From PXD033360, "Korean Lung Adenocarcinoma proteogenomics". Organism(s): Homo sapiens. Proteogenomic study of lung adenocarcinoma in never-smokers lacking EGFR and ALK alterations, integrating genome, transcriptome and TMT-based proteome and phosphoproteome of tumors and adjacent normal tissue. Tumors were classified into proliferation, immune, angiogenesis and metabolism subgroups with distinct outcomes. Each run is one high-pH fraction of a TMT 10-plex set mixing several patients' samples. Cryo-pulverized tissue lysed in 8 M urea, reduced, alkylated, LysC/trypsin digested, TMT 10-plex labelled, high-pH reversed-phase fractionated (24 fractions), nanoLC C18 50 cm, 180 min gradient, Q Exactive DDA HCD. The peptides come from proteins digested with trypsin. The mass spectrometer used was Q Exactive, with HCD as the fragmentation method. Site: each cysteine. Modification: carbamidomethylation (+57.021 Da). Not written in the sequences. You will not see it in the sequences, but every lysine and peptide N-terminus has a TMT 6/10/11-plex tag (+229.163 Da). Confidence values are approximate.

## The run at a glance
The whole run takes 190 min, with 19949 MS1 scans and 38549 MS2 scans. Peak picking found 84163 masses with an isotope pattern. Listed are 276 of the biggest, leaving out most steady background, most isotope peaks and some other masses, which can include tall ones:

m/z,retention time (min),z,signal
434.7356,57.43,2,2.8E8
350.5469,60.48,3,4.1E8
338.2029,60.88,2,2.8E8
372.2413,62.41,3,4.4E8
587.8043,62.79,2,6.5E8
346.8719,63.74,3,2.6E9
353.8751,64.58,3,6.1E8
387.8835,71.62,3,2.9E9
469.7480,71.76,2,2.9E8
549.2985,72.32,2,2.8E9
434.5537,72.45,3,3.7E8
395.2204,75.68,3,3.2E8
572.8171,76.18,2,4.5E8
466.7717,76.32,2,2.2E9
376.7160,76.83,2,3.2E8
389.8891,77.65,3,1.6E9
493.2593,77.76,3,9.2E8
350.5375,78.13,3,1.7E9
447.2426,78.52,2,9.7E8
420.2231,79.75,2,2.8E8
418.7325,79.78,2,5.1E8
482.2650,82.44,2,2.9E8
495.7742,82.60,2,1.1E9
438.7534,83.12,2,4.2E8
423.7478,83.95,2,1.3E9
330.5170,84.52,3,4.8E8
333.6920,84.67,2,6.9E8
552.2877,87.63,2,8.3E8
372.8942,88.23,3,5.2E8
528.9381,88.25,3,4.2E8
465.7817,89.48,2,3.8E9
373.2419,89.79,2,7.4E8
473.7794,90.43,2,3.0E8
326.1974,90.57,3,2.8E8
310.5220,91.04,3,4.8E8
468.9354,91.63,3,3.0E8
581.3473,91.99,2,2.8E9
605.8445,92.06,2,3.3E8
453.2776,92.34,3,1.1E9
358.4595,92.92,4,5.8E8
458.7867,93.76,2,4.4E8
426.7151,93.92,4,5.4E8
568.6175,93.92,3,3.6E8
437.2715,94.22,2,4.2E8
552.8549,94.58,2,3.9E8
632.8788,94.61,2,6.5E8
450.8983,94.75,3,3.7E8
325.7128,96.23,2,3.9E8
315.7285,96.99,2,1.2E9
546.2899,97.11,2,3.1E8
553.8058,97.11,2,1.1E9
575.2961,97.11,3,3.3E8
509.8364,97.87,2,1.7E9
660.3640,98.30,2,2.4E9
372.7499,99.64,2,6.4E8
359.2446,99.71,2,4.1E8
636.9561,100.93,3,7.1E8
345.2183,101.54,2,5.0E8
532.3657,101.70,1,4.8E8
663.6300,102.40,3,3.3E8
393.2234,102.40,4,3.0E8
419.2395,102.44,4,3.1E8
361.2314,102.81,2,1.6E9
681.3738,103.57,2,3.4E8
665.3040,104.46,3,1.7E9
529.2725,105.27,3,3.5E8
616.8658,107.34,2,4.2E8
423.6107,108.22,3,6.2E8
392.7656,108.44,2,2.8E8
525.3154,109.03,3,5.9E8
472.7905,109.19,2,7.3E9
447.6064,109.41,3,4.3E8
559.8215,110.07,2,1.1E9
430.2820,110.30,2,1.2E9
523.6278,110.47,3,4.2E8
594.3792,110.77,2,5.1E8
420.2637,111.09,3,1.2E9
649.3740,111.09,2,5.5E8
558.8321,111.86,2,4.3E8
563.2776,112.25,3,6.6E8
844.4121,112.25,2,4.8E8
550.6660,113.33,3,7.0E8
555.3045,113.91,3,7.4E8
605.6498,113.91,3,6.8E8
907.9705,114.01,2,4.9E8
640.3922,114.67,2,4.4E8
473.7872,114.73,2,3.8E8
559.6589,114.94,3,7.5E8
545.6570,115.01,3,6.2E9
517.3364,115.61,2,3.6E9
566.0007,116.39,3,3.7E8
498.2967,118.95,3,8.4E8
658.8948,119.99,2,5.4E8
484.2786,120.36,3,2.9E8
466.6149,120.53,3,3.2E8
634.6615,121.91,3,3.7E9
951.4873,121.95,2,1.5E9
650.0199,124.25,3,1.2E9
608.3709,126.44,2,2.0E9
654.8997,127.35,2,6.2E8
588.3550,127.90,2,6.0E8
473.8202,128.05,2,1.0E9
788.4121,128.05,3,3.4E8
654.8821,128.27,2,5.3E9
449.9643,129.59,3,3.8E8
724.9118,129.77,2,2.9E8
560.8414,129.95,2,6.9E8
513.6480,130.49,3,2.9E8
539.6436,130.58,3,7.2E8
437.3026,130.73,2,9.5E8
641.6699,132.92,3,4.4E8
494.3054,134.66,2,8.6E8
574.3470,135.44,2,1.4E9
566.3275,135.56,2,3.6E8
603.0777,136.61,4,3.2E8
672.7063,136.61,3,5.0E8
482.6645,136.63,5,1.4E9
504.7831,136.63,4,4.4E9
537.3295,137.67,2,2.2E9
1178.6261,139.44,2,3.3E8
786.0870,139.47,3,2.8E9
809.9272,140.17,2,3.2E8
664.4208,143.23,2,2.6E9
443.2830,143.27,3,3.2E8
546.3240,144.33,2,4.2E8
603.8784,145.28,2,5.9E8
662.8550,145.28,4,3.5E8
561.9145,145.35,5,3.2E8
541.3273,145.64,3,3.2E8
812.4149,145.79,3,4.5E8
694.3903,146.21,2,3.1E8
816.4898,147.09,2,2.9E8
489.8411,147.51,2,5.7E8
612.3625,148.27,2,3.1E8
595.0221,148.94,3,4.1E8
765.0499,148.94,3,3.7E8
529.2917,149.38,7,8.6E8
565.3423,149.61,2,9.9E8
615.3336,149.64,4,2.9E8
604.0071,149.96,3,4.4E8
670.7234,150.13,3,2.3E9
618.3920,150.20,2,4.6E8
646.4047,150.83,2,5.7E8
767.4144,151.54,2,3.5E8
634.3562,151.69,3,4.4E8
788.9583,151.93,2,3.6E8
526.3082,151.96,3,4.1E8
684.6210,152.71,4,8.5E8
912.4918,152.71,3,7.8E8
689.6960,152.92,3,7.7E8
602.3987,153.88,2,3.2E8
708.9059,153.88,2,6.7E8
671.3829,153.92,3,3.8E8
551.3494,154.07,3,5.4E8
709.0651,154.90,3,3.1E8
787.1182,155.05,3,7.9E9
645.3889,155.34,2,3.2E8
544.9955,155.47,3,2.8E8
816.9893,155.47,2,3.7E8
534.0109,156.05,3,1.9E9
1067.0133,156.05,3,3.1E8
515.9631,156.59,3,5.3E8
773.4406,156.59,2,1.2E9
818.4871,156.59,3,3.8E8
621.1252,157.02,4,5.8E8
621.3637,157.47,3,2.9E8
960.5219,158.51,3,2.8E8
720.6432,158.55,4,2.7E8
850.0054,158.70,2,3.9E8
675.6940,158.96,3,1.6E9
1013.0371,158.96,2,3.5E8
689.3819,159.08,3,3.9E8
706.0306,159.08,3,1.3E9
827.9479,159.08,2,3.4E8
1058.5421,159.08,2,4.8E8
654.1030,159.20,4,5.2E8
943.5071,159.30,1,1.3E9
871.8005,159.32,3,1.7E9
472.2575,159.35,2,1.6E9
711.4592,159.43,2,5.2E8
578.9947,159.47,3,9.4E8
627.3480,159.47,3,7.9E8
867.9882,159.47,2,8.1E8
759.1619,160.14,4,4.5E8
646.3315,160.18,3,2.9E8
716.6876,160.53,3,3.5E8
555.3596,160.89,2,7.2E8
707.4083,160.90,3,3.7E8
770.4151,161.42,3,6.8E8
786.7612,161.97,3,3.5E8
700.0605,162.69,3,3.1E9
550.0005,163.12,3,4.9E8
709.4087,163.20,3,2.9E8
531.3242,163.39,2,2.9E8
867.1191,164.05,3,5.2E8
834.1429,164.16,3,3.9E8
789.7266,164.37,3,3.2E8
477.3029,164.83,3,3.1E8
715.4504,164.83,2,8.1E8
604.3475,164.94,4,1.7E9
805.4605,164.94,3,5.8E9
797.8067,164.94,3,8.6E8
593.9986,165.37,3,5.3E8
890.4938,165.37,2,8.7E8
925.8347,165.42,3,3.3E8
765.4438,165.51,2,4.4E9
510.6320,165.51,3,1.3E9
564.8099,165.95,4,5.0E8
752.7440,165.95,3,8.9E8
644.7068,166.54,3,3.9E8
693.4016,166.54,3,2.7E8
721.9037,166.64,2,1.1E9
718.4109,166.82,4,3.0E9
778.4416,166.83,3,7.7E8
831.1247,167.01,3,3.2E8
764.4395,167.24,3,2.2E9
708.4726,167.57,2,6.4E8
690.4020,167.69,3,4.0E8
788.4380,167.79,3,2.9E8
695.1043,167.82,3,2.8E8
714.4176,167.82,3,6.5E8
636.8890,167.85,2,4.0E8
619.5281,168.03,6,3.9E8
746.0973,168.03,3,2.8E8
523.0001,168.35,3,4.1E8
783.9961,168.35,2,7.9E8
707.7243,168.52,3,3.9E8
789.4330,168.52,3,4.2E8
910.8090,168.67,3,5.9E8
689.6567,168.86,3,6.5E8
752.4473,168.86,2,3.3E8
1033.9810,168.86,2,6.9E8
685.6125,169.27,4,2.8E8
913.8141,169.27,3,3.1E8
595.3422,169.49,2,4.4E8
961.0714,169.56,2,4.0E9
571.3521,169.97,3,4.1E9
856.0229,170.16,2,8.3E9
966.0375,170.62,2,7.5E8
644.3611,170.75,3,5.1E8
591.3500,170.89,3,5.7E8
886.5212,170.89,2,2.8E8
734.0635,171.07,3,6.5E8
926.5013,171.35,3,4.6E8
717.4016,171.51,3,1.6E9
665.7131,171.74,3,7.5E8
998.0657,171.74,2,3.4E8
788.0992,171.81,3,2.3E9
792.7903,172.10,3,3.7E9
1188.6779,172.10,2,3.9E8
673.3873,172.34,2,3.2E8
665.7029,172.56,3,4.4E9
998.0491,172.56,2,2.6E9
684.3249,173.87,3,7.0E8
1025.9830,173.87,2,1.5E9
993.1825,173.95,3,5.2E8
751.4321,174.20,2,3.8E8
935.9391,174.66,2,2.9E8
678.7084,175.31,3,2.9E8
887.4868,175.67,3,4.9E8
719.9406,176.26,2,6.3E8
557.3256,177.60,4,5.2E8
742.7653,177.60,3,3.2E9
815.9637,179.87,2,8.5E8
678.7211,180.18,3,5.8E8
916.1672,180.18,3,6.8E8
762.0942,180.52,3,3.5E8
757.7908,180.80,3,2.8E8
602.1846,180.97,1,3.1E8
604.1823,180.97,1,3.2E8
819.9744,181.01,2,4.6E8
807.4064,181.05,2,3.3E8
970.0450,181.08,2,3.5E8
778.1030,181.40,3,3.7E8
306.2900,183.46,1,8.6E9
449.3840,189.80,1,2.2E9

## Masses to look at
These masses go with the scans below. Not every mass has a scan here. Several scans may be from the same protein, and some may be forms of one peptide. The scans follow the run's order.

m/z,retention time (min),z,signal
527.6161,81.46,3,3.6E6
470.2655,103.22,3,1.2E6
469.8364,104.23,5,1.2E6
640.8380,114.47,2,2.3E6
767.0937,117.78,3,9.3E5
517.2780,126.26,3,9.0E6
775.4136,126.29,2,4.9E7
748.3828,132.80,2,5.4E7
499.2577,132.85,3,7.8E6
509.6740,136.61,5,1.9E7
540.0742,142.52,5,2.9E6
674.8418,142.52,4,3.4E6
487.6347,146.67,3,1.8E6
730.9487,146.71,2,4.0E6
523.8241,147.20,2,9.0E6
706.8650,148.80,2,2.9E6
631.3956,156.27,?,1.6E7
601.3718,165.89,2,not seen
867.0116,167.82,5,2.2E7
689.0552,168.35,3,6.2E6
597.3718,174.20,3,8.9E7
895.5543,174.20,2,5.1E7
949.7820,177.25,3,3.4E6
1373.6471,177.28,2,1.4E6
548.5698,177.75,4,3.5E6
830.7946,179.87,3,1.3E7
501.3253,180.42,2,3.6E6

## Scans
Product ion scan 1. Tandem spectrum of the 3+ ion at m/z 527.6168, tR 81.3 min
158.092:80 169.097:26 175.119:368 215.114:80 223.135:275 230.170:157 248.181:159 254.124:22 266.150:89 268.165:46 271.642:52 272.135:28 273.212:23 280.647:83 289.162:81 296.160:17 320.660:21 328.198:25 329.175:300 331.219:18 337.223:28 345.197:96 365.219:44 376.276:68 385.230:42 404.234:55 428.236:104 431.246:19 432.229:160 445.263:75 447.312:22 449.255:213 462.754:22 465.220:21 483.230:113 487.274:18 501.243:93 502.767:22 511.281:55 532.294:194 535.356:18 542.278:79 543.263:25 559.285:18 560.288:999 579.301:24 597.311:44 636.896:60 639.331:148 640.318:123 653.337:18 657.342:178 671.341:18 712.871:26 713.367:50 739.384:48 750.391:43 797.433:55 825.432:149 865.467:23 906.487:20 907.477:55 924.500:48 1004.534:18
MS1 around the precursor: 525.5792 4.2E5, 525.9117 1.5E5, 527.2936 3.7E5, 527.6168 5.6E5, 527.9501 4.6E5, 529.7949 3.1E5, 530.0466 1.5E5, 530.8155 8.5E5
Top candidate: DSQPPAVPDNRR
Conf.: 99%
Could also be: none in contention
Peaks accounted for:
158.092 y1-NH3
169.097 int(PA)
175.119 y1
223.135 y3^2
230.170 tag ion
266.150 int(PPA)
268.165 int(PAV)
271.642 y4-H2O^2
272.135 y4-NH3^2
280.647 y4^2
320.660 y5-NH3^2
329.175 y5^2
331.219 y2
345.197 b1
365.219 int(PPAV)
404.234 a2
428.236 y3-NH3
432.229 b2
445.263 y3
462.754 y8^2
483.230 int(PDNR)
502.767 y9-NH3^2
511.281 y9^2
532.294 a3
542.278 b3-H2O
543.263 b3-NH3
560.288 b3
639.331 b4-H2O
640.318 b4-NH3
657.342 b4
739.384 y6-NH3
797.433 a6
825.432 b6
906.487 b7-H2O
907.477 b7-NH3
924.500 b7
1004.534 b8-NH3

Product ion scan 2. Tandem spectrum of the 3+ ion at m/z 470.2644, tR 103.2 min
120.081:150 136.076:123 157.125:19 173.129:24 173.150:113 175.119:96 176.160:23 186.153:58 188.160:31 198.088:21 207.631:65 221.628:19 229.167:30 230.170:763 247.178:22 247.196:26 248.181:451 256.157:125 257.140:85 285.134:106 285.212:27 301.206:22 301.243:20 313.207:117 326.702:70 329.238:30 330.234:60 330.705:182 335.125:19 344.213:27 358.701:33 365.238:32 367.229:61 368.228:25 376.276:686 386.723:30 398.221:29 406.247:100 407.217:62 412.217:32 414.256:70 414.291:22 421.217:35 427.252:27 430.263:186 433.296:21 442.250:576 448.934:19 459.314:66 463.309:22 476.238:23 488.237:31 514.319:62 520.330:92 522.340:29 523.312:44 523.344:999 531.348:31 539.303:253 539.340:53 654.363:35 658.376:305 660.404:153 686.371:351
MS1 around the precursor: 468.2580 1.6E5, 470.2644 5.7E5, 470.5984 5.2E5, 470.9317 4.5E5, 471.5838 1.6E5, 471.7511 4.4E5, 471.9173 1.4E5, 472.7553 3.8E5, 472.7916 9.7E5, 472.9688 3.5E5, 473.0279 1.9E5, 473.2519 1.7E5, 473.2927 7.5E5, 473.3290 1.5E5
Top candidate: none found

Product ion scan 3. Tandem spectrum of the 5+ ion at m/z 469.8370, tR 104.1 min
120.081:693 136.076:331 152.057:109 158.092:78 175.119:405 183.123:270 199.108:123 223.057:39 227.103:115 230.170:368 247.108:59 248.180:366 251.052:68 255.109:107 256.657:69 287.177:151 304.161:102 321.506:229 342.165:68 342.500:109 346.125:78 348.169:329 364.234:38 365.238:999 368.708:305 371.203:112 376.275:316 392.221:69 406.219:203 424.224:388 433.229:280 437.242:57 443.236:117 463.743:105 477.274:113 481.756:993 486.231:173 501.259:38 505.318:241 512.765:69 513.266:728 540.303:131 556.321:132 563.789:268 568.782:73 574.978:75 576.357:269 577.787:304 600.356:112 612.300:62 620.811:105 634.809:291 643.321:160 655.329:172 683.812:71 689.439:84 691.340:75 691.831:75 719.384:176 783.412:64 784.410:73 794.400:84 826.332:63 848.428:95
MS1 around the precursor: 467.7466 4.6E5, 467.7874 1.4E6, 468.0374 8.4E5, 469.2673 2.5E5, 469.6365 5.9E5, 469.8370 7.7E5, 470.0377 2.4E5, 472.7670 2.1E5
Top candidate: YFDRVDENNPEYLRER at M+1
Conf.: 99%
Could also be: none in contention
Peaks accounted for:
120.081 imm F
136.076 imm Y
158.092 y1-NH3
175.119 y1
199.108 int(PE-CO)
227.103 int(PE)
230.170 tag ion
287.177 y4^2
304.161 y2
321.506 y7^3
365.238 a1
368.708 y5^2
371.203 int(DRV)
406.219 b4^2
424.224 y6-H2O^2
433.229 y6^2
443.236 y3-NH3
481.756 y7^2
486.231 int(DRVD)
513.266 b6^2
540.303 b2
556.321 y4-NH3
568.782 b7-H2O^2
577.787 b7^2
634.809 b8^2
655.329 b3
691.831 b9^2
719.384 y5-NH3
794.400 b4-NH3
848.428 y6-NH3

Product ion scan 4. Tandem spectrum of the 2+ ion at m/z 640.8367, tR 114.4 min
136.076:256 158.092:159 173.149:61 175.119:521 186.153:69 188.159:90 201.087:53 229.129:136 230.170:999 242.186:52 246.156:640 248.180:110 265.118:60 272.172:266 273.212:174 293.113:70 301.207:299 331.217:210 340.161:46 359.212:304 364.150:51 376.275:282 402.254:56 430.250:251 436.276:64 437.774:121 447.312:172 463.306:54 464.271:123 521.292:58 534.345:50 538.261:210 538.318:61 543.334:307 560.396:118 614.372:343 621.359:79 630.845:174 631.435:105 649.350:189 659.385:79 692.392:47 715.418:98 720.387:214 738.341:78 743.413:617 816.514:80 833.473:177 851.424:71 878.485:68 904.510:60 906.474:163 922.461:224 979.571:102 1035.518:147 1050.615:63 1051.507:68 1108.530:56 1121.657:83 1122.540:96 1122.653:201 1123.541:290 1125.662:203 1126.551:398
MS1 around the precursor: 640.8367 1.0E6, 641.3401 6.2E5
Top candidate: EALAEYEAR
Conf.: 99%
Could also be: none in contention
Peaks accounted for:
136.076 imm Y
158.092 y1-NH3
175.119 y1
201.087 int(AE)
229.129 y2-NH3
230.170 tag ion
246.156 y2
265.118 int(EY-CO)
293.113 int(EY)
331.217 a1
359.212 b1
364.150 int(AEY)
402.254 a2
430.250 b2
538.261 y4
543.334 b3
614.372 b4
715.418 a5
738.341 y6
743.413 b5
851.424 y7
878.485 a6
906.474 b6
922.461 y8
1035.518 b7
Probably co-isolated: AYGQALAK [z=2] - y1 376.275, y2 447.312, b2 464.271, b3 521.292, y3 560.396, y4 631.435, b4 649.350, b5 720.387, y6 816.514, b6 833.473, b7 904.510, y7 979.571

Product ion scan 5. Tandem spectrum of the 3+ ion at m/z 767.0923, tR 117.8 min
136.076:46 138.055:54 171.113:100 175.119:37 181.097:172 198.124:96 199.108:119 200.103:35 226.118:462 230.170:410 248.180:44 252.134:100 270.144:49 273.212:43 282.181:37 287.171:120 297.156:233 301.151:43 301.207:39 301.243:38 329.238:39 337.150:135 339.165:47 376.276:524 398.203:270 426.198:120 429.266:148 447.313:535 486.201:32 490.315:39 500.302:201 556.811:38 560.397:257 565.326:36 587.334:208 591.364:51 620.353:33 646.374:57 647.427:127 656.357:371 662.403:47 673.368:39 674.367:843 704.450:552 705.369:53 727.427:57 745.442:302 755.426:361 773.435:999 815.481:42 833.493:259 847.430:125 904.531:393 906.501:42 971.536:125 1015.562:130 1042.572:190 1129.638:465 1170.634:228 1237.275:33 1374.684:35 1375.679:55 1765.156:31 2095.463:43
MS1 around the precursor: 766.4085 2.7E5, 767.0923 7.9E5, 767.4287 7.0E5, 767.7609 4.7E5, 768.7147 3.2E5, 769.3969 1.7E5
Top candidate: AQASSVPTAQPQAEGSLAK
Conf.: 99%
Could also be: none in contention
Peaks accounted for:
171.113 int(PT-CO)
181.097 int(PT-H2O)
198.124 int(QP-CO)
199.108 int(PT)
200.103 int(QA)
226.118 int(QP)
230.170 tag ion
252.134 int(PTA-H2O)
270.144 int(PTA)
273.212 a1
297.156 int(AQP)
301.151 int(TAQ)
301.207 b1
376.276 y1
398.203 int(PTAQ)
426.198 int(PQAE)
429.266 b2
447.313 y2
500.302 b3
556.811 y9-NH3^2
560.397 y3
565.326 y9^2
587.334 b4
620.353 y10-H2O^2
646.374 a5
647.427 y4
656.357 b5-H2O
674.367 b5
704.450 y5
745.442 a6
755.426 b6-H2O
773.435 b6
815.481 y6-H2O
833.493 y6
904.531 y7
971.536 b8
1015.562 y8-NH3
1042.572 b9
1129.638 y9
1170.634 b10

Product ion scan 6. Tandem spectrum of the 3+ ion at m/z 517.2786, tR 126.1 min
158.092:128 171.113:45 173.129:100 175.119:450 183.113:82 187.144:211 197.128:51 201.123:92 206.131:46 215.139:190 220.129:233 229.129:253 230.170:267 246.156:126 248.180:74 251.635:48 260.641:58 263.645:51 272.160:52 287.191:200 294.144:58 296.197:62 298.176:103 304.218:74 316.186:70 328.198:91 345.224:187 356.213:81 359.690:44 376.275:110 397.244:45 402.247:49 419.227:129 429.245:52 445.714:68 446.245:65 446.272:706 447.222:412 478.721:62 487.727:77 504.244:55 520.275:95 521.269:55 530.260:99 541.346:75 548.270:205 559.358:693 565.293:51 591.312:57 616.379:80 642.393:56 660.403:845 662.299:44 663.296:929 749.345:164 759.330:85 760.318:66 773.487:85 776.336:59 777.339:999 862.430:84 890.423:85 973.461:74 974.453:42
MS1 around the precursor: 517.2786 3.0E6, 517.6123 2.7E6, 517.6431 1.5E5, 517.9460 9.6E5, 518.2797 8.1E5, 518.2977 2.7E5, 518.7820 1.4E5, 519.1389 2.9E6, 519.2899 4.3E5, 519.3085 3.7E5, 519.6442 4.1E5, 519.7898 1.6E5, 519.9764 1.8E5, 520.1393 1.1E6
Top candidate: GCTDNLTLTVAR
Conf.: 99%
Could also be: none in contention
Peaks accounted for:
158.092 y1-NH3
171.113 int(VA)
173.129 int(TV-CO)
175.119 y1
183.113 int(TV-H2O)
187.144 int(LT-CO)
197.128 int(LT-H2O)
201.123 int(TV)
215.139 int(LT)
229.129 y2-NH3
230.170 tag ion
246.156 y2
272.160 int(TVA)
287.191 b1
298.176 int(TLT-H2O)
316.186 int(TLT)
328.198 y3-NH3
345.224 y3
419.227 a2
429.245 y4-NH3
446.272 y4
447.222 b2
520.275 a3
530.260 b3-H2O
541.346 y5-H2O
548.270 b3
559.358 y5
642.393 y6-H2O
660.403 y6
663.296 b4
749.345 a5
759.330 b5-H2O
760.318 b5-NH3
773.487 y7
777.339 b5
862.430 a6
890.423 b6
973.461 b7-H2O
974.453 b7-NH3

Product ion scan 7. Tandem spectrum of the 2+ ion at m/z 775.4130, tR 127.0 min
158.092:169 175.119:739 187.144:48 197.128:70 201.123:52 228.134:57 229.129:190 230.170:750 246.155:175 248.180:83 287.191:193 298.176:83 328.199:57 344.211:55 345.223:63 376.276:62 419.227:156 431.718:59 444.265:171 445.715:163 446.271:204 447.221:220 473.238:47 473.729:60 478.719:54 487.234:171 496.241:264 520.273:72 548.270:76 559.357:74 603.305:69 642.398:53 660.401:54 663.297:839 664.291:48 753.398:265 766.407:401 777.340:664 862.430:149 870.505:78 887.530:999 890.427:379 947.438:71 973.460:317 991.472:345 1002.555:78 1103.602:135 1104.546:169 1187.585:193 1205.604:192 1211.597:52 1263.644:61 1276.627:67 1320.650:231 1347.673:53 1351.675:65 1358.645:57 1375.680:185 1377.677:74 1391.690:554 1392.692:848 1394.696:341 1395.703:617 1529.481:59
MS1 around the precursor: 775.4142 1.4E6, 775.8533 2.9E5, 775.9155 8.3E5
The same neutral mass as scan 6, in a different charge state. Shared peaks include scan 6's b5, b6, y1, y2, y3, y4, y5 and y6.
Top candidate: GCTDNLTLTVAR
Conf.: 99%
Could also be: none in contention
Peaks accounted for:
158.092 y1-NH3
175.119 y1
201.123 int(TV)
228.134 int(NL)
229.129 y2-NH3
230.170 tag ion
246.155 y2
287.191 b1
328.199 y3-NH3
345.223 y3
419.227 a2
444.265 y8^2
446.271 y4
447.221 b2
520.273 a3
548.270 b3
559.357 y5
642.398 y6-H2O
660.401 y6
663.297 b4
766.407 prec-H2O^2
777.340 b5
862.430 a6
870.505 y8-NH3
887.530 y8
890.427 b6
973.460 b7-H2O
991.472 b7
1002.555 y9
1103.602 y10
1104.546 b8
1187.585 b9-H2O
1205.604 b9
1263.644 y11

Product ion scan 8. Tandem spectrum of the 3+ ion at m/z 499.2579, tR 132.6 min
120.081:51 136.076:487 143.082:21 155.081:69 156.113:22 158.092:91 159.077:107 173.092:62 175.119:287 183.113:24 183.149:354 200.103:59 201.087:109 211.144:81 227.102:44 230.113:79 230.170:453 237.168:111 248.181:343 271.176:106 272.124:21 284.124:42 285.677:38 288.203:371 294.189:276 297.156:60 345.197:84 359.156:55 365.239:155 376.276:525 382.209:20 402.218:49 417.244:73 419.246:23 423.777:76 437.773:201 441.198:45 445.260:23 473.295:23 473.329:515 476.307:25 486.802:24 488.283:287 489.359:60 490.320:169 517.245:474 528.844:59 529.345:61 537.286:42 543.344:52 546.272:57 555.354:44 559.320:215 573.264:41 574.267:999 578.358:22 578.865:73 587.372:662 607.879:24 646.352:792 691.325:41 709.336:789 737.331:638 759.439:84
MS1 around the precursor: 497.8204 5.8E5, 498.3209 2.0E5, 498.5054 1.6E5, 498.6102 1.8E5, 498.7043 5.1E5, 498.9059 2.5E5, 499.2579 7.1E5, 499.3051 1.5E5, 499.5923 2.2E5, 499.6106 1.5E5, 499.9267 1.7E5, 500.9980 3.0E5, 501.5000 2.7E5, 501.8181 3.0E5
Top candidate: DGN[Deamidated]GYISAAELR
Conf.: 99%
Could also be: none in contention
Peaks accounted for:
136.076 imm Y
143.082 int(AA)
158.092 y1-NH3
159.077 int(SA)
173.092 int(AE-CO)
175.119 y1
201.087 int(AE)
230.113 int(SAA)
230.170 tag ion
271.176 y2-NH3
272.124 int(AAE)
288.203 y2
345.197 b1
359.156 int(SAAE)
402.218 b2
417.244 y3
488.283 y4
517.245 b3
546.272 a4
559.320 y5
574.267 b4
646.352 y6
709.336 a5
737.331 b5
759.439 y7

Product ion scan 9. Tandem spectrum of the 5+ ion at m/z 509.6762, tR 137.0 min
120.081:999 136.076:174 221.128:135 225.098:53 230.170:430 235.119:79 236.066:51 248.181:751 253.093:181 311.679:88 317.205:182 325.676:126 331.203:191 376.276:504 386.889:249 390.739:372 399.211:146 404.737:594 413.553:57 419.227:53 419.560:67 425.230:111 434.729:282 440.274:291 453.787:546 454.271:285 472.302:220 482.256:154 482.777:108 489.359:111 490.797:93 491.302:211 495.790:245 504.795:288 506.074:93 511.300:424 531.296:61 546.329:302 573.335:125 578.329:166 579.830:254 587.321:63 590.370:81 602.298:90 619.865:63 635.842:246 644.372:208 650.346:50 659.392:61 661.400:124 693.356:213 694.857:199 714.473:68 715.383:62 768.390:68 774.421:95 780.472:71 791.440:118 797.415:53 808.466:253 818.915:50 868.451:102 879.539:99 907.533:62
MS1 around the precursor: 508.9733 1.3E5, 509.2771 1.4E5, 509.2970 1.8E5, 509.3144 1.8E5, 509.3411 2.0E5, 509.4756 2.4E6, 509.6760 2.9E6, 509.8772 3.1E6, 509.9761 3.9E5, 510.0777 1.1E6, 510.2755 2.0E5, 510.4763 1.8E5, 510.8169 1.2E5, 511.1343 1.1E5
Top candidate: DHPAFAPLYFPM[Oxidation]ELHRK at M+1
Conf.: 25%
Could also be: none in contention
Peaks accounted for:
120.081 imm F
136.076 imm Y
230.170 tag ion
317.205 a1
325.676 b4^2
376.276 y1
399.211 b5^2
434.729 b6^2
482.256 b2
506.074 prec-NH3^5
546.329 y7-CH4SO^2
578.329 y7^2
650.346 b4
694.857 b10^2
797.415 b5
868.451 b6

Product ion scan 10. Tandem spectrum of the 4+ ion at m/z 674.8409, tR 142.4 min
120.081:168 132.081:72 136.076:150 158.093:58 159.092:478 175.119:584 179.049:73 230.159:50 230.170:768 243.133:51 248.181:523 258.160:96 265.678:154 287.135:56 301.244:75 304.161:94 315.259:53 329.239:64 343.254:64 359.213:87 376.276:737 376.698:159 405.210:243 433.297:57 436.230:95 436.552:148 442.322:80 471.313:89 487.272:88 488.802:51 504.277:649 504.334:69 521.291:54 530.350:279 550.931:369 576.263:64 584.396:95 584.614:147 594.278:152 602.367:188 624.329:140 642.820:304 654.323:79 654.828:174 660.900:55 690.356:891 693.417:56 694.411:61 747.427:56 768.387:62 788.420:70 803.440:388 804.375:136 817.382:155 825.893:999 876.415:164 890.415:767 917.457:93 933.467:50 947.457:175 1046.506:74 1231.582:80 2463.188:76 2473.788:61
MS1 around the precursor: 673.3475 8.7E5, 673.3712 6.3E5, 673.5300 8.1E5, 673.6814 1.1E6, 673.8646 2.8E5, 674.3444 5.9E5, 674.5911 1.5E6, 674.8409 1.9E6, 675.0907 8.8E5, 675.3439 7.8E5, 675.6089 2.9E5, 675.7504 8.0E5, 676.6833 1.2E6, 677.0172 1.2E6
Top candidate: EQHQFHRDVEDEILWVTER at M+1
Conf.: 99%
Could also be: none in contention
Peaks accounted for:
120.081 imm F
158.093 y1-NH3
159.092 imm W
175.119 y1
230.170 tag ion
243.133 int(EI)
287.135 y2-NH3
304.161 y2
359.213 b1
376.698 b4^2
405.210 y3
436.552 b8^3
487.272 b2
504.277 y4
550.931 b11^3
624.329 b3
654.323 b8^2
654.828 b8^2 isotope
690.356 y5
768.387 b10^2
803.440 y6
817.382 b11-NH3^2
825.893 b11^2
890.415 b12^2

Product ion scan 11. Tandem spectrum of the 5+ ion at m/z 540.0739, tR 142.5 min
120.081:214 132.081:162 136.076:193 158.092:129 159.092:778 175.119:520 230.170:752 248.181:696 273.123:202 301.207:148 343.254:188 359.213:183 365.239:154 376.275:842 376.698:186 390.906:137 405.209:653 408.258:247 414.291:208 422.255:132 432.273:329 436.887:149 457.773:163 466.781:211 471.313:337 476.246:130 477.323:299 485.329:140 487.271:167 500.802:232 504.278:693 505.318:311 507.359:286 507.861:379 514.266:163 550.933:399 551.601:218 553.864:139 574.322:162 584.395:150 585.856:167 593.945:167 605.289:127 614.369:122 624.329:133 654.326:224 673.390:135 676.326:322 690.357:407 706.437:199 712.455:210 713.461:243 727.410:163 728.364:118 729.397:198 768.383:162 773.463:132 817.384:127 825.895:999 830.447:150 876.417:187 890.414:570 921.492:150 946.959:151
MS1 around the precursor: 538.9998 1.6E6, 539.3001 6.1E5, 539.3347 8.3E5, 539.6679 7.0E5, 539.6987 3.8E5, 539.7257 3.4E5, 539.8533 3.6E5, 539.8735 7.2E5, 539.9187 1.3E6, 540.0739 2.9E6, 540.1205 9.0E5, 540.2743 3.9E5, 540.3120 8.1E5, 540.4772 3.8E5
Top candidate: EQHQFHRDVEDEILWVTER at M+1
Conf.: 99%
Could also be: none in contention
Peaks accounted for:
120.081 imm F
158.092 y1-NH3
159.092 imm W
175.119 y1
230.170 tag ion
359.213 b1
376.698 b4^2
405.209 y3
487.271 b2
504.278 y4
550.933 b11^3
593.945 b12^3
624.329 b3
654.326 b8^2
690.357 y5
768.383 b10^2
817.384 b11-NH3^2
825.895 b11^2
890.414 b12^2
946.959 b13^2

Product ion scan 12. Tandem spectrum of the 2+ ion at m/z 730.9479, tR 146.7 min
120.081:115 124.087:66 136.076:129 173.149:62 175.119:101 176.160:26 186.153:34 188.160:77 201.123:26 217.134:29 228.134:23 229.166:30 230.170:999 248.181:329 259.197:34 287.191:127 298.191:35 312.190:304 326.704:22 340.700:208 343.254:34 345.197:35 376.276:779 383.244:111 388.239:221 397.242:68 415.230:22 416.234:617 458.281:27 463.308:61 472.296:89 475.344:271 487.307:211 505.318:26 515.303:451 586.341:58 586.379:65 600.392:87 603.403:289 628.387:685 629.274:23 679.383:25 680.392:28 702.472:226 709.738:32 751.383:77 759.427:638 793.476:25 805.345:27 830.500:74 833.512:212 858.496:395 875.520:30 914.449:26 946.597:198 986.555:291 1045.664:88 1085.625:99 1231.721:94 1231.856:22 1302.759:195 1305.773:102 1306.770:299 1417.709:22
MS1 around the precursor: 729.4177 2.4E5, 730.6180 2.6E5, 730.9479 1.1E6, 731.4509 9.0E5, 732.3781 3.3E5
Top candidate: GEVLMVQVK
Conf.: 99%
Could also be: none in contention
Peaks accounted for:
228.134 int(VQ)
230.170 tag ion
259.197 a1
287.191 b1
376.276 y1
388.239 a2
416.234 b2
475.344 y2
487.307 a3
515.303 b3
586.379 y3-NH3
600.392 a4
603.403 y3
628.387 b4
702.472 y4
759.427 b5
830.500 a6
833.512 y5
858.496 b6
946.597 y6
986.555 b7
1045.664 y7
1085.625 b8

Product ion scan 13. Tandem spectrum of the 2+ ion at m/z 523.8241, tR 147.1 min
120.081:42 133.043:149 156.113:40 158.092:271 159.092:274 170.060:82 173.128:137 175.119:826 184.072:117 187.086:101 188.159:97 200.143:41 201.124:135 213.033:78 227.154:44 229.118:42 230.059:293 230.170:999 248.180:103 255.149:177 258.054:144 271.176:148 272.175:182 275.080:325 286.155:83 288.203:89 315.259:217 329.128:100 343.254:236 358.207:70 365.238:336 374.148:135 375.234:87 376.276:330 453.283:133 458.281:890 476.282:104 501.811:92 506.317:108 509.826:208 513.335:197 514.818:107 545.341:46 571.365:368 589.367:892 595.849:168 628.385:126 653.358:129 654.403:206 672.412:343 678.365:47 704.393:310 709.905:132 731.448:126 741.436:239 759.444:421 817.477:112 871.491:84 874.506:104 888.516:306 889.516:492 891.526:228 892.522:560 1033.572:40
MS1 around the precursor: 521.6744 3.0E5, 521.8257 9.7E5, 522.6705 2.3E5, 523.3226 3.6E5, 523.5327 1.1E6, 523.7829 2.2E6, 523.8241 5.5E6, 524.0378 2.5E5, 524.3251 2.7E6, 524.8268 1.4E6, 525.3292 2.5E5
Top candidate: LDITSIR
Conf.: 65%
Could also be: IDLTSLR (confidence 30%)
Peaks accounted for (first sequence):
158.092 y1-NH3
173.128 int(SI-CO)
175.119 y1
201.124 int(SI)
229.118 int(DI)
230.170 tag ion
271.176 y2-NH3
288.203 y2
315.259 a1
343.254 b1
358.207 y3-NH3
375.234 y3
458.281 b2
476.282 y4
514.818 prec-H2O^2
571.365 b3
589.367 y5
654.403 b4-H2O
672.412 b4
704.393 y6
731.448 a5
741.436 b5-H2O
759.444 b5

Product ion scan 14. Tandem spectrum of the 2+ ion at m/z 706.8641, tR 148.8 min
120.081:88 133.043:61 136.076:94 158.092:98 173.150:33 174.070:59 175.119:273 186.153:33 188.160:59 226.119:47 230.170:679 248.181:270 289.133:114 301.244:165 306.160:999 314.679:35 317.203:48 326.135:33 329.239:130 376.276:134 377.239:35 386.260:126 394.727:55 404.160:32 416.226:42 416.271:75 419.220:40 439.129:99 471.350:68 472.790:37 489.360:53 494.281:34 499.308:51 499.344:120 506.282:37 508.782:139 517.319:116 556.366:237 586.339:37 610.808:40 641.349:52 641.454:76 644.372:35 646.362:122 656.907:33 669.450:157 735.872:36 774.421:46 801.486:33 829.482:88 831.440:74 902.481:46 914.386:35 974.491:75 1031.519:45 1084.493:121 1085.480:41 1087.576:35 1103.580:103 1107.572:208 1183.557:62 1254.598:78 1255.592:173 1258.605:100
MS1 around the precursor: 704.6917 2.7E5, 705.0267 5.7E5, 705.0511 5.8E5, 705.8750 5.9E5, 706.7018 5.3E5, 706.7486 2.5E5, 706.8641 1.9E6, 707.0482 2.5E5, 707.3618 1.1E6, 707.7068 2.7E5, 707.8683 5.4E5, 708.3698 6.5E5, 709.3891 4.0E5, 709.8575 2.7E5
Top candidate: VGLGICYDMR
Conf.: 99%
Could also be: none in contention
Peaks accounted for:
133.043 imm C(cam)
136.076 imm Y
158.092 y1-NH3
175.119 y1
230.170 tag ion
289.133 y2-NH3
301.244 a1
306.160 y2
329.239 b1
386.260 b2
404.160 y3-NH3
439.129 int(CYD)
471.350 a3
499.344 b3
556.366 b4
641.454 a5
669.450 b5
801.486 a6
829.482 b6
914.386 y7
1084.493 y9
1107.572 b8

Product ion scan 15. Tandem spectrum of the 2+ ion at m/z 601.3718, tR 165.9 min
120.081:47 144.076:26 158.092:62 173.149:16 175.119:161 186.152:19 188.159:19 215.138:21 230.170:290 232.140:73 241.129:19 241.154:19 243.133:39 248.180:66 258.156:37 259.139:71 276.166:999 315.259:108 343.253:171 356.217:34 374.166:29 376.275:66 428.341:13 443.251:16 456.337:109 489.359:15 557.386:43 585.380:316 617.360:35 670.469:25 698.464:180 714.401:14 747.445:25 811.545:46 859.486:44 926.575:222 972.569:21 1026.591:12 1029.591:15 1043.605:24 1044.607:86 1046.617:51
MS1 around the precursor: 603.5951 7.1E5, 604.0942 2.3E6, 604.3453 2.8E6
Top candidate: ILELLDTR
Conf.: 70%
Could also be: none in contention
Peaks accounted for:
158.092 y1-NH3
175.119 y1
215.138 int(LE-CO)
230.170 tag ion
243.133 int(LE)
258.156 y2-H2O
259.139 y2-NH3
276.166 y2
315.259 a1
343.253 b1
356.217 int(LEL)
374.166 y3-NH3
428.341 a2
443.251 int(LLDT)
456.337 b2
557.386 a3
585.380 b3
617.360 y5
670.469 a4
698.464 b4
811.545 b5
859.486 y7
926.575 b6

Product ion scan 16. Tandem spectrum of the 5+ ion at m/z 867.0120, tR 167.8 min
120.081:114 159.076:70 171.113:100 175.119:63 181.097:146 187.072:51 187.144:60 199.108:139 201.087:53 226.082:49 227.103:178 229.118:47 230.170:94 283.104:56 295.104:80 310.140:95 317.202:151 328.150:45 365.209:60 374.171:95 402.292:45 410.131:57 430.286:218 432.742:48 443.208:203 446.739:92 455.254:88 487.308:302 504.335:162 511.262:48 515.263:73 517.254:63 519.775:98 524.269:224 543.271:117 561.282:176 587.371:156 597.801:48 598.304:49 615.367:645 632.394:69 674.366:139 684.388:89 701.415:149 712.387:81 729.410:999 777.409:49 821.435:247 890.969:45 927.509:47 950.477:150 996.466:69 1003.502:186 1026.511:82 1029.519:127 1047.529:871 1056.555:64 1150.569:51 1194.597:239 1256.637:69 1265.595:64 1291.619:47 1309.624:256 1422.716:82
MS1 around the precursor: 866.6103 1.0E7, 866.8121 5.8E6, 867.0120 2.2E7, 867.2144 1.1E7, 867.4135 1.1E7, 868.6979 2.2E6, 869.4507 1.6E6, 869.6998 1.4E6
Top candidate: SLGQNPTEAELQDM[Oxidation]INEVDADGNGTIDFPEFLTM[Oxidation]MAR
Conf.: 30%
Could also be: SLGQNPTEAELQDM[Oxidation]INEVDADGNGTIDFPEFLTMM[Oxidation]AR (confidence 30%); SLGQNPTEAELQDMINEVDADGNGTIDFPEFLTM[Oxidation]M[Oxidation]AR (confidence 25%)
Peaks accounted for (first sequence):
120.081 imm F
175.119 y1
230.170 tag ion
310.140 int(PTE-H2O)
317.202 b1
328.150 int(PTE)
374.171 int(FPE)
402.292 a2
430.286 b2
487.308 b3
561.282 y5-CH4SO
587.371 a4
615.367 b4
674.366 y6-CH4SO
701.415 a5
712.387 b5-NH3
729.410 b5
821.435 y7-CH4SO
927.509 b7
950.477 y8-CH4SO
996.466 y8-H2O
1047.529 y9-CH4SO
1056.555 b8
1194.597 y10-CH4SO
1256.637 b10
1309.624 y11-CH4SO
1422.716 y12-CH4SO

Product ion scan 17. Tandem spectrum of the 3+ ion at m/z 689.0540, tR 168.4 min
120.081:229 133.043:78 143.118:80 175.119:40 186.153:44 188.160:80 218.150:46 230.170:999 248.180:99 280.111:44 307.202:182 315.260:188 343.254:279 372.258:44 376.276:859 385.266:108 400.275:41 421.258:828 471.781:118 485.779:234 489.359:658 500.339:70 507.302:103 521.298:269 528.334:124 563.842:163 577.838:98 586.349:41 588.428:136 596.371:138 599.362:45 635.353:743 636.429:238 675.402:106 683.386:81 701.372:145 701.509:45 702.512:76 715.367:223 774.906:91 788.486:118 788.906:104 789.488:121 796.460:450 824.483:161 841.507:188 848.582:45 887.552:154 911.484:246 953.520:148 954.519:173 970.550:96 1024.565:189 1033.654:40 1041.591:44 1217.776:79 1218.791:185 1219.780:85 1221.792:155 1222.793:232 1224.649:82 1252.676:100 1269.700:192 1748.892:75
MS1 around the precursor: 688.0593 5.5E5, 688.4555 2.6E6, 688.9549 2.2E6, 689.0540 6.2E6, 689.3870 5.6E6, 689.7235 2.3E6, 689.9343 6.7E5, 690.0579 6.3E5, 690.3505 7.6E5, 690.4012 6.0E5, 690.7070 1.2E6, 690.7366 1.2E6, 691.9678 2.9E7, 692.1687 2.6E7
Top candidate: LNRLDEALDCFLK
Conf.: 99%
Could also be: none in contention
Peaks accounted for:
120.081 imm F
133.043 imm C(cam)
230.170 tag ion
307.202 b3^2
315.260 a1
343.254 b1
376.276 y1
421.258 b5^2
485.779 b6^2
489.359 y2
521.298 b7^2
577.838 b8^2
596.371 b3-NH3
635.353 b9^2
636.429 y3
683.386 prec-NH3^3
715.367 b10^2
788.906 b11^2
796.460 y4
824.483 b5-NH3
841.507 b5
911.484 y5
953.520 b6-NH3
954.519 b6-NH3 isotope
970.550 b6
1024.565 y6
1041.591 b7
1224.649 y8
1252.676 b9-NH3
1269.700 b9

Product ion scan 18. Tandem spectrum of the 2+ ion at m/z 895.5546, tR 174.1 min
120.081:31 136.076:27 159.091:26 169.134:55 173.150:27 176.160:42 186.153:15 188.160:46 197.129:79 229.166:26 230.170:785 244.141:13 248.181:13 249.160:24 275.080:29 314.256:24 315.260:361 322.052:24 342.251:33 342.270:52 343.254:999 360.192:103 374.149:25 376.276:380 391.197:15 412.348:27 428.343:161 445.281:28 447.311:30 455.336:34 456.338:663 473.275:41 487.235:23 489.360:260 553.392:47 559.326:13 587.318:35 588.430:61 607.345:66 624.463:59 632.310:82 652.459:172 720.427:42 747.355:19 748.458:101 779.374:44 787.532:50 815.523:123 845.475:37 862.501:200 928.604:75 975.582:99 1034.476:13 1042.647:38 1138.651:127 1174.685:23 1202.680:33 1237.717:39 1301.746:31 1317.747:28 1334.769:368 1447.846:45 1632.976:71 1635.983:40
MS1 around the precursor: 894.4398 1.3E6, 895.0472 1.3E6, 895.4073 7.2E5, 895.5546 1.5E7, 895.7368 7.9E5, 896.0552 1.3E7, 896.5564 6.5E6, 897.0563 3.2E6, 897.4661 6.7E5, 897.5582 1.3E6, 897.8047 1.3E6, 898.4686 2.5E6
Top candidate: LLPVYLNCVLK
Conf.: 99%
Could also be: none in contention
Peaks accounted for:
136.076 imm Y
169.134 int(PV-CO)
197.129 int(PV)
230.170 tag ion
275.080 int(NC)
315.260 a1
343.254 b1
360.192 int(PVY)
374.149 int(NCV)
376.276 y1
391.197 int(YLN)
428.343 a2
456.338 b2
473.275 int(LPVY)
487.235 int(LNCV)
489.360 y2
553.392 b3
587.318 int(PVYLN)
588.430 y3
624.463 a4
652.459 b4
748.458 y4
787.532 a5
815.523 b5
845.475 y5-NH3
862.501 y5
928.604 b6
975.582 y6
1042.647 b7
1138.651 y7
1174.685 a8
1202.680 b8
1237.717 y8
1301.746 b9
1317.747 y9-NH3
1334.769 y9
1447.846 y10

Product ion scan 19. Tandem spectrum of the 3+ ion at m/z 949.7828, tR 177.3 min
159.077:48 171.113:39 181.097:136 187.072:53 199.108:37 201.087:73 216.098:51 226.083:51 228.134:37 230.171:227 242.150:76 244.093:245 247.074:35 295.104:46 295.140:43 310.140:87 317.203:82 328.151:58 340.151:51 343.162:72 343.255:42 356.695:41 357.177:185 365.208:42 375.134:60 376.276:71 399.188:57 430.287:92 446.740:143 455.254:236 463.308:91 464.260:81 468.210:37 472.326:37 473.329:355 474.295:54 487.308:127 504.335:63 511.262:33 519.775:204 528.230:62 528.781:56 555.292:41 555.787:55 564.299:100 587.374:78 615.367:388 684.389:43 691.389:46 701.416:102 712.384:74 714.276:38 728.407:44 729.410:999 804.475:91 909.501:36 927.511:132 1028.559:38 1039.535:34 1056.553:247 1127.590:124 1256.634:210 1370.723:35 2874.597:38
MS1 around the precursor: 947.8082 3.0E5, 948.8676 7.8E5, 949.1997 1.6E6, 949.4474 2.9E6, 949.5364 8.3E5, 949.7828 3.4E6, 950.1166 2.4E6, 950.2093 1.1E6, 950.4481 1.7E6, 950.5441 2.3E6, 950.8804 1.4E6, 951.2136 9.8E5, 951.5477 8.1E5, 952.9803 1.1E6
Top candidate: SLGQNPTEAELQDMINEVDADGNGT
Conf.: 90%
Could also be: none in contention
Peaks accounted for:
159.077 y2-H2O
230.171 tag ion
244.093 int(ADG)
310.140 int(PTE-H2O)
317.203 b1
328.151 int(PTE)
343.162 int(NEV)
357.177 int(LQD)
375.134 int(QDM)
399.188 int(PTEA)
430.287 b2
487.308 b3
528.230 int(PTEAE)
587.374 a4
615.367 b4
701.416 a5
712.384 b5-NH3
729.410 b5
909.501 b7-H2O
927.511 b7
1028.559 a8
1039.535 b8-NH3
1056.553 b8
1127.590 b9
1256.634 b10

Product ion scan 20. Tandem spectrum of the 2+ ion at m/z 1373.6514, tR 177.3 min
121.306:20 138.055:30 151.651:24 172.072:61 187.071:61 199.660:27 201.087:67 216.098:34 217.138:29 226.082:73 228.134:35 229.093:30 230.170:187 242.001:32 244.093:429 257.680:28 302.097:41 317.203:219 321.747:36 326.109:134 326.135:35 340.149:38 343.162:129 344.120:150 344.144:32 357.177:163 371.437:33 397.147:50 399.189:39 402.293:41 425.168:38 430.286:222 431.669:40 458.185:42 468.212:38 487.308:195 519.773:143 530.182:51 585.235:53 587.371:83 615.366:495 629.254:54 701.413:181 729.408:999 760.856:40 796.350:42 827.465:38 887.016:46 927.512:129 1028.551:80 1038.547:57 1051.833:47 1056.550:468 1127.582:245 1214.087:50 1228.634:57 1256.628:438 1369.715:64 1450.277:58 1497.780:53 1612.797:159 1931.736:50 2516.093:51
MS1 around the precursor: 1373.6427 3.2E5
Relative to scan 19, this peptide measures about 101.04 Da lighter. The peaks in common include scan 19's b2, b3, b4, b5, b7, b8, b9 and b10.
Top candidate: SLGQNPTEAELQDMINEVDADGNG
Conf.: 90%
Could also be: none in contention
Peaks accounted for:
172.072 y2-H2O
187.071 int(DA)
201.087 int(EA)
216.098 int(QD-CO)
228.134 int(IN)
229.093 y3-H2O
230.170 tag ion
244.093 int(QD)
302.097 int(DAD)
317.203 b1
326.135 int(EVD-H2O)
343.162 int(NEV)
344.120 y4-H2O
344.144 int(EVD)
357.177 int(LQD)
399.189 int(PTEA)
402.293 a2
430.286 b2
458.185 int(NEVD)
487.308 b3
530.182 y6-H2O
587.371 a4
615.366 b4
629.254 y7-H2O
701.413 a5
729.408 b5
927.512 b7
1028.551 a8
1038.547 b8-H2O
1056.550 b8
1127.582 b9
1228.634 a10
1256.628 b10
1369.715 b11
1497.780 b12
1612.797 b13

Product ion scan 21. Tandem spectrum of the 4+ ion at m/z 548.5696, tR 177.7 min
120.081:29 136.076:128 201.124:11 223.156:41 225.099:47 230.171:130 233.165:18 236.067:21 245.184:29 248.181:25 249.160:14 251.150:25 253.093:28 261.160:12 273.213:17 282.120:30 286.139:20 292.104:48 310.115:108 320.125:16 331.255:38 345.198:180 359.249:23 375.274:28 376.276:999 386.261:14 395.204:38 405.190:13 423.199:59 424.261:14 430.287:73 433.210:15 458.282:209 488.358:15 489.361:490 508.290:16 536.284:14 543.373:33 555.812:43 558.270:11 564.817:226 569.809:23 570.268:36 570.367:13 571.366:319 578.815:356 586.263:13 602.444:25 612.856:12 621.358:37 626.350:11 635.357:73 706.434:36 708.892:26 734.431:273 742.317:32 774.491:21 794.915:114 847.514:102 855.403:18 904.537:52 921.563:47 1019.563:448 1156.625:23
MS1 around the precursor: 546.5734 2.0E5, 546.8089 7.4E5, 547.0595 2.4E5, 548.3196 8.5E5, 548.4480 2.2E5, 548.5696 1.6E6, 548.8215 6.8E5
Top candidate: DILYIGDHIFGDILK at M+1
Conf.: 99%
Could also be: none in contention
Peaks accounted for:
120.081 imm F
136.076 imm Y
223.156 int(HI-CO)
225.099 int(DH-CO)
230.171 tag ion
233.165 int(IF-CO)
245.184 y2^2
251.150 int(HI)
253.093 int(DH)
261.160 int(IF)
286.139 int(IGD)
310.115 int(GDH)
320.125 int(FGD)
345.198 b1
359.249 y1-NH3
376.276 y1
423.199 int(IGDH)
430.287 a2
433.210 int(IFGD)
458.282 b2
489.361 y2
543.373 a3
569.809 b8-H2O^2
571.366 b3
578.815 b8^2
602.444 y3
626.350 b9-H2O^2
635.357 b9^2
706.434 a4
708.892 b10^2
734.431 b4
774.491 y5
794.915 b12^2
847.514 b5
904.537 b6
921.563 y6
1019.563 b7
1156.625 b8

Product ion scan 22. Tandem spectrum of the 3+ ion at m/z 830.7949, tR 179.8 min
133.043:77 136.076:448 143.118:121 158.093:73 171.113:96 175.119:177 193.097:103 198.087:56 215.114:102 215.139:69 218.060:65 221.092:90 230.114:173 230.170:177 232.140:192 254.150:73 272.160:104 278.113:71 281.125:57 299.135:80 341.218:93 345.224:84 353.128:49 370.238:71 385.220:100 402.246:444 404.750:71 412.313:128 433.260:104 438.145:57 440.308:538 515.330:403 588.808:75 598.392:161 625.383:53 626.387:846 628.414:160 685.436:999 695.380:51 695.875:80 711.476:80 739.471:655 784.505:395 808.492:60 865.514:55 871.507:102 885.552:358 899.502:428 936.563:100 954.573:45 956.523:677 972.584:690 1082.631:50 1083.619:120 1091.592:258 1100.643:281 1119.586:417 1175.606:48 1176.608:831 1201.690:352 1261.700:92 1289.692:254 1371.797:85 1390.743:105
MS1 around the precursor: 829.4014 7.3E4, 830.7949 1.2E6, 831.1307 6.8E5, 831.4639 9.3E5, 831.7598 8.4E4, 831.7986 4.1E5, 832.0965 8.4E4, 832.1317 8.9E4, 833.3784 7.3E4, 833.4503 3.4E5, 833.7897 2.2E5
Top candidate: PLWLCGYGLTQSTVGIIGLGR
Conf.: 99%
Could also be: none in contention
Peaks accounted for:
133.043 imm C(cam)
136.076 imm Y
143.118 int(GL-CO)
158.093 y1-NH3
171.113 int(GL)
175.119 y1
193.097 int(GY-CO)
215.114 y2-NH3
215.139 int(LT)
218.060 int(CG)
221.092 int(GY)
230.114 int(TQ)
230.170 tag ion
232.140 y2
254.150 int(GLT-H2O)
272.160 int(GLT)
278.113 int(GYG)
341.218 int(GIIG)
345.224 y3
385.220 y4-NH3
402.246 y4
412.313 a2
438.145 int(CGYG)
440.308 b2
515.330 y5
598.392 a3
626.387 b3
628.414 y6
685.436 y7
711.476 a4
739.471 b4
784.505 y8
871.507 a5
885.552 y9
899.502 b5
954.573 y10-H2O
956.523 b6
972.584 y10
1082.631 y11-H2O
1083.619 y11-NH3
1091.592 a7
1100.643 y11
1119.586 b7
1176.608 b8
1201.690 y12
1261.700 a9
1289.692 b9
1371.797 y14
1390.743 b10

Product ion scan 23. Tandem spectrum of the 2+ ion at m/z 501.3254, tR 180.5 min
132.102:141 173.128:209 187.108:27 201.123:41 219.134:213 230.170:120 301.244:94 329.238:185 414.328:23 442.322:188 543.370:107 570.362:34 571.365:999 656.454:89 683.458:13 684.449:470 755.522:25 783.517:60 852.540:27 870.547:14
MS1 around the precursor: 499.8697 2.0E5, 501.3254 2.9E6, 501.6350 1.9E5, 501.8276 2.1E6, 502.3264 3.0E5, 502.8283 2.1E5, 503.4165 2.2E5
Top candidate: VLELVSI
Conf.: 90%
Could also be: VLEIVSL (confidence 10%)
Peaks accounted for (first sequence):
132.102 y1
187.108 int(VS)
201.123 y2-H2O
219.134 y2
230.170 tag ion
301.244 a1
329.238 b1
414.328 a2
442.322 b2
543.370 a3
571.365 b3
656.454 a4
684.449 b4
755.522 a5
783.517 b5
852.540 b6-H2O
870.547 b6

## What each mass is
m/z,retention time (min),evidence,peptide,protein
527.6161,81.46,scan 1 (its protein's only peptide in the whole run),DSQPPAVPDNRR,PCM1 (rests on one peptide)
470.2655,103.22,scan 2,unassigned,-
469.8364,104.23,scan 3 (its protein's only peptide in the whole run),YFDRVDENNPEYLRER at M+1,ADD1 (rests on one peptide)
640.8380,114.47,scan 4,EALAEYEAR,PLCB2
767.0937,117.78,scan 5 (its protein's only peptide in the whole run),AQASSVPTAQPQAEGSLAK,Immunoglobulin delta heavy chain (P0DOX3) (or a close relative) (rests on one peptide)
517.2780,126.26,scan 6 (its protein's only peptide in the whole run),GCTDNLTLTVAR,PDLIM1 (rests on one peptide)
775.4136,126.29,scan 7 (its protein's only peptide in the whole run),GCTDNLTLTVAR,PDLIM1 (rests on one peptide)
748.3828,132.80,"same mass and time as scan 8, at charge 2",DGN[Deamidated]GYISAAELR,CALM1
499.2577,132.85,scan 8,DGN[Deamidated]GYISAAELR,CALM1
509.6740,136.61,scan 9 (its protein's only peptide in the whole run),DHPAFAPLYFPM[Oxidation]ELHRK at M+1 (only a guess),"HMOX2, if the peptide is right (rests on one peptide)"
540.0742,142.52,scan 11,EQHQFHRDVEDEILWVTER at M+1,SPTBN2
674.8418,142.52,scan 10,EQHQFHRDVEDEILWVTER at M+1,SPTBN2
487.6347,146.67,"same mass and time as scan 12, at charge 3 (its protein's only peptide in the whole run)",GEVLMVQVK,TARDBP (rests on one peptide)
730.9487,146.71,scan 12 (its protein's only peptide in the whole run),GEVLMVQVK,TARDBP (rests on one peptide)
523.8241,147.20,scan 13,LDITSIR (I or L uncertain),PLCB2 (or a close relative)
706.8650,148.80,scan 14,VGLGICYDMR,NIT2
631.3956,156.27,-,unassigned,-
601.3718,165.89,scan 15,ILELLDTR (uncertain),-
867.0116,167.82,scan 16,SLGQNPTEAELQDM[Oxidation]INEVDADGNGTIDFPEFLTM[Oxidation]MAR (site uncertain),CALM1
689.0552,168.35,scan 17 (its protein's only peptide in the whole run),LNRLDEALDCFLK,IFT88 (rests on one peptide)
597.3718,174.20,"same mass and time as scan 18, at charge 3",LLPVYLNCVLK,SEC24C
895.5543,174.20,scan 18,LLPVYLNCVLK,SEC24C
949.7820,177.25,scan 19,SLGQNPTEAELQDMINEVDADGNGT,CALM1
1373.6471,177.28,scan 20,SLGQNPTEAELQDMINEVDADGNG,CALM1
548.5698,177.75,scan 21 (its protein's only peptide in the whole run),DILYIGDHIFGDILK at M+1,NT5C2 (or a close relative) (rests on one peptide)
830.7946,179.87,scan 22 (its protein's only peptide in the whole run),PLWLCGYGLTQSTVGIIGLGR,GRHPR (rests on one peptide)
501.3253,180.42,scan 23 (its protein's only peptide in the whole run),VLELVSI,SHMT2 (or a close relative) (rests on one peptide)

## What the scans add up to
- Scans 4 and 13: 2 peptides of 1-phosphatidylinositol 4,5-bisphosphate phosphodiesterase beta-2 (PLCB2, Q00722). These scans cover residues 59-65 and 1122-1130 of its 1185 residues. 1 of the peptides could also come from a close relative.
- Scans 8, 16, 19 and 20: 4 peptides of Calmodulin-1 (CALM1, P0DP23). These scans cover residues 39-75 and 96-107 of its 149 residues.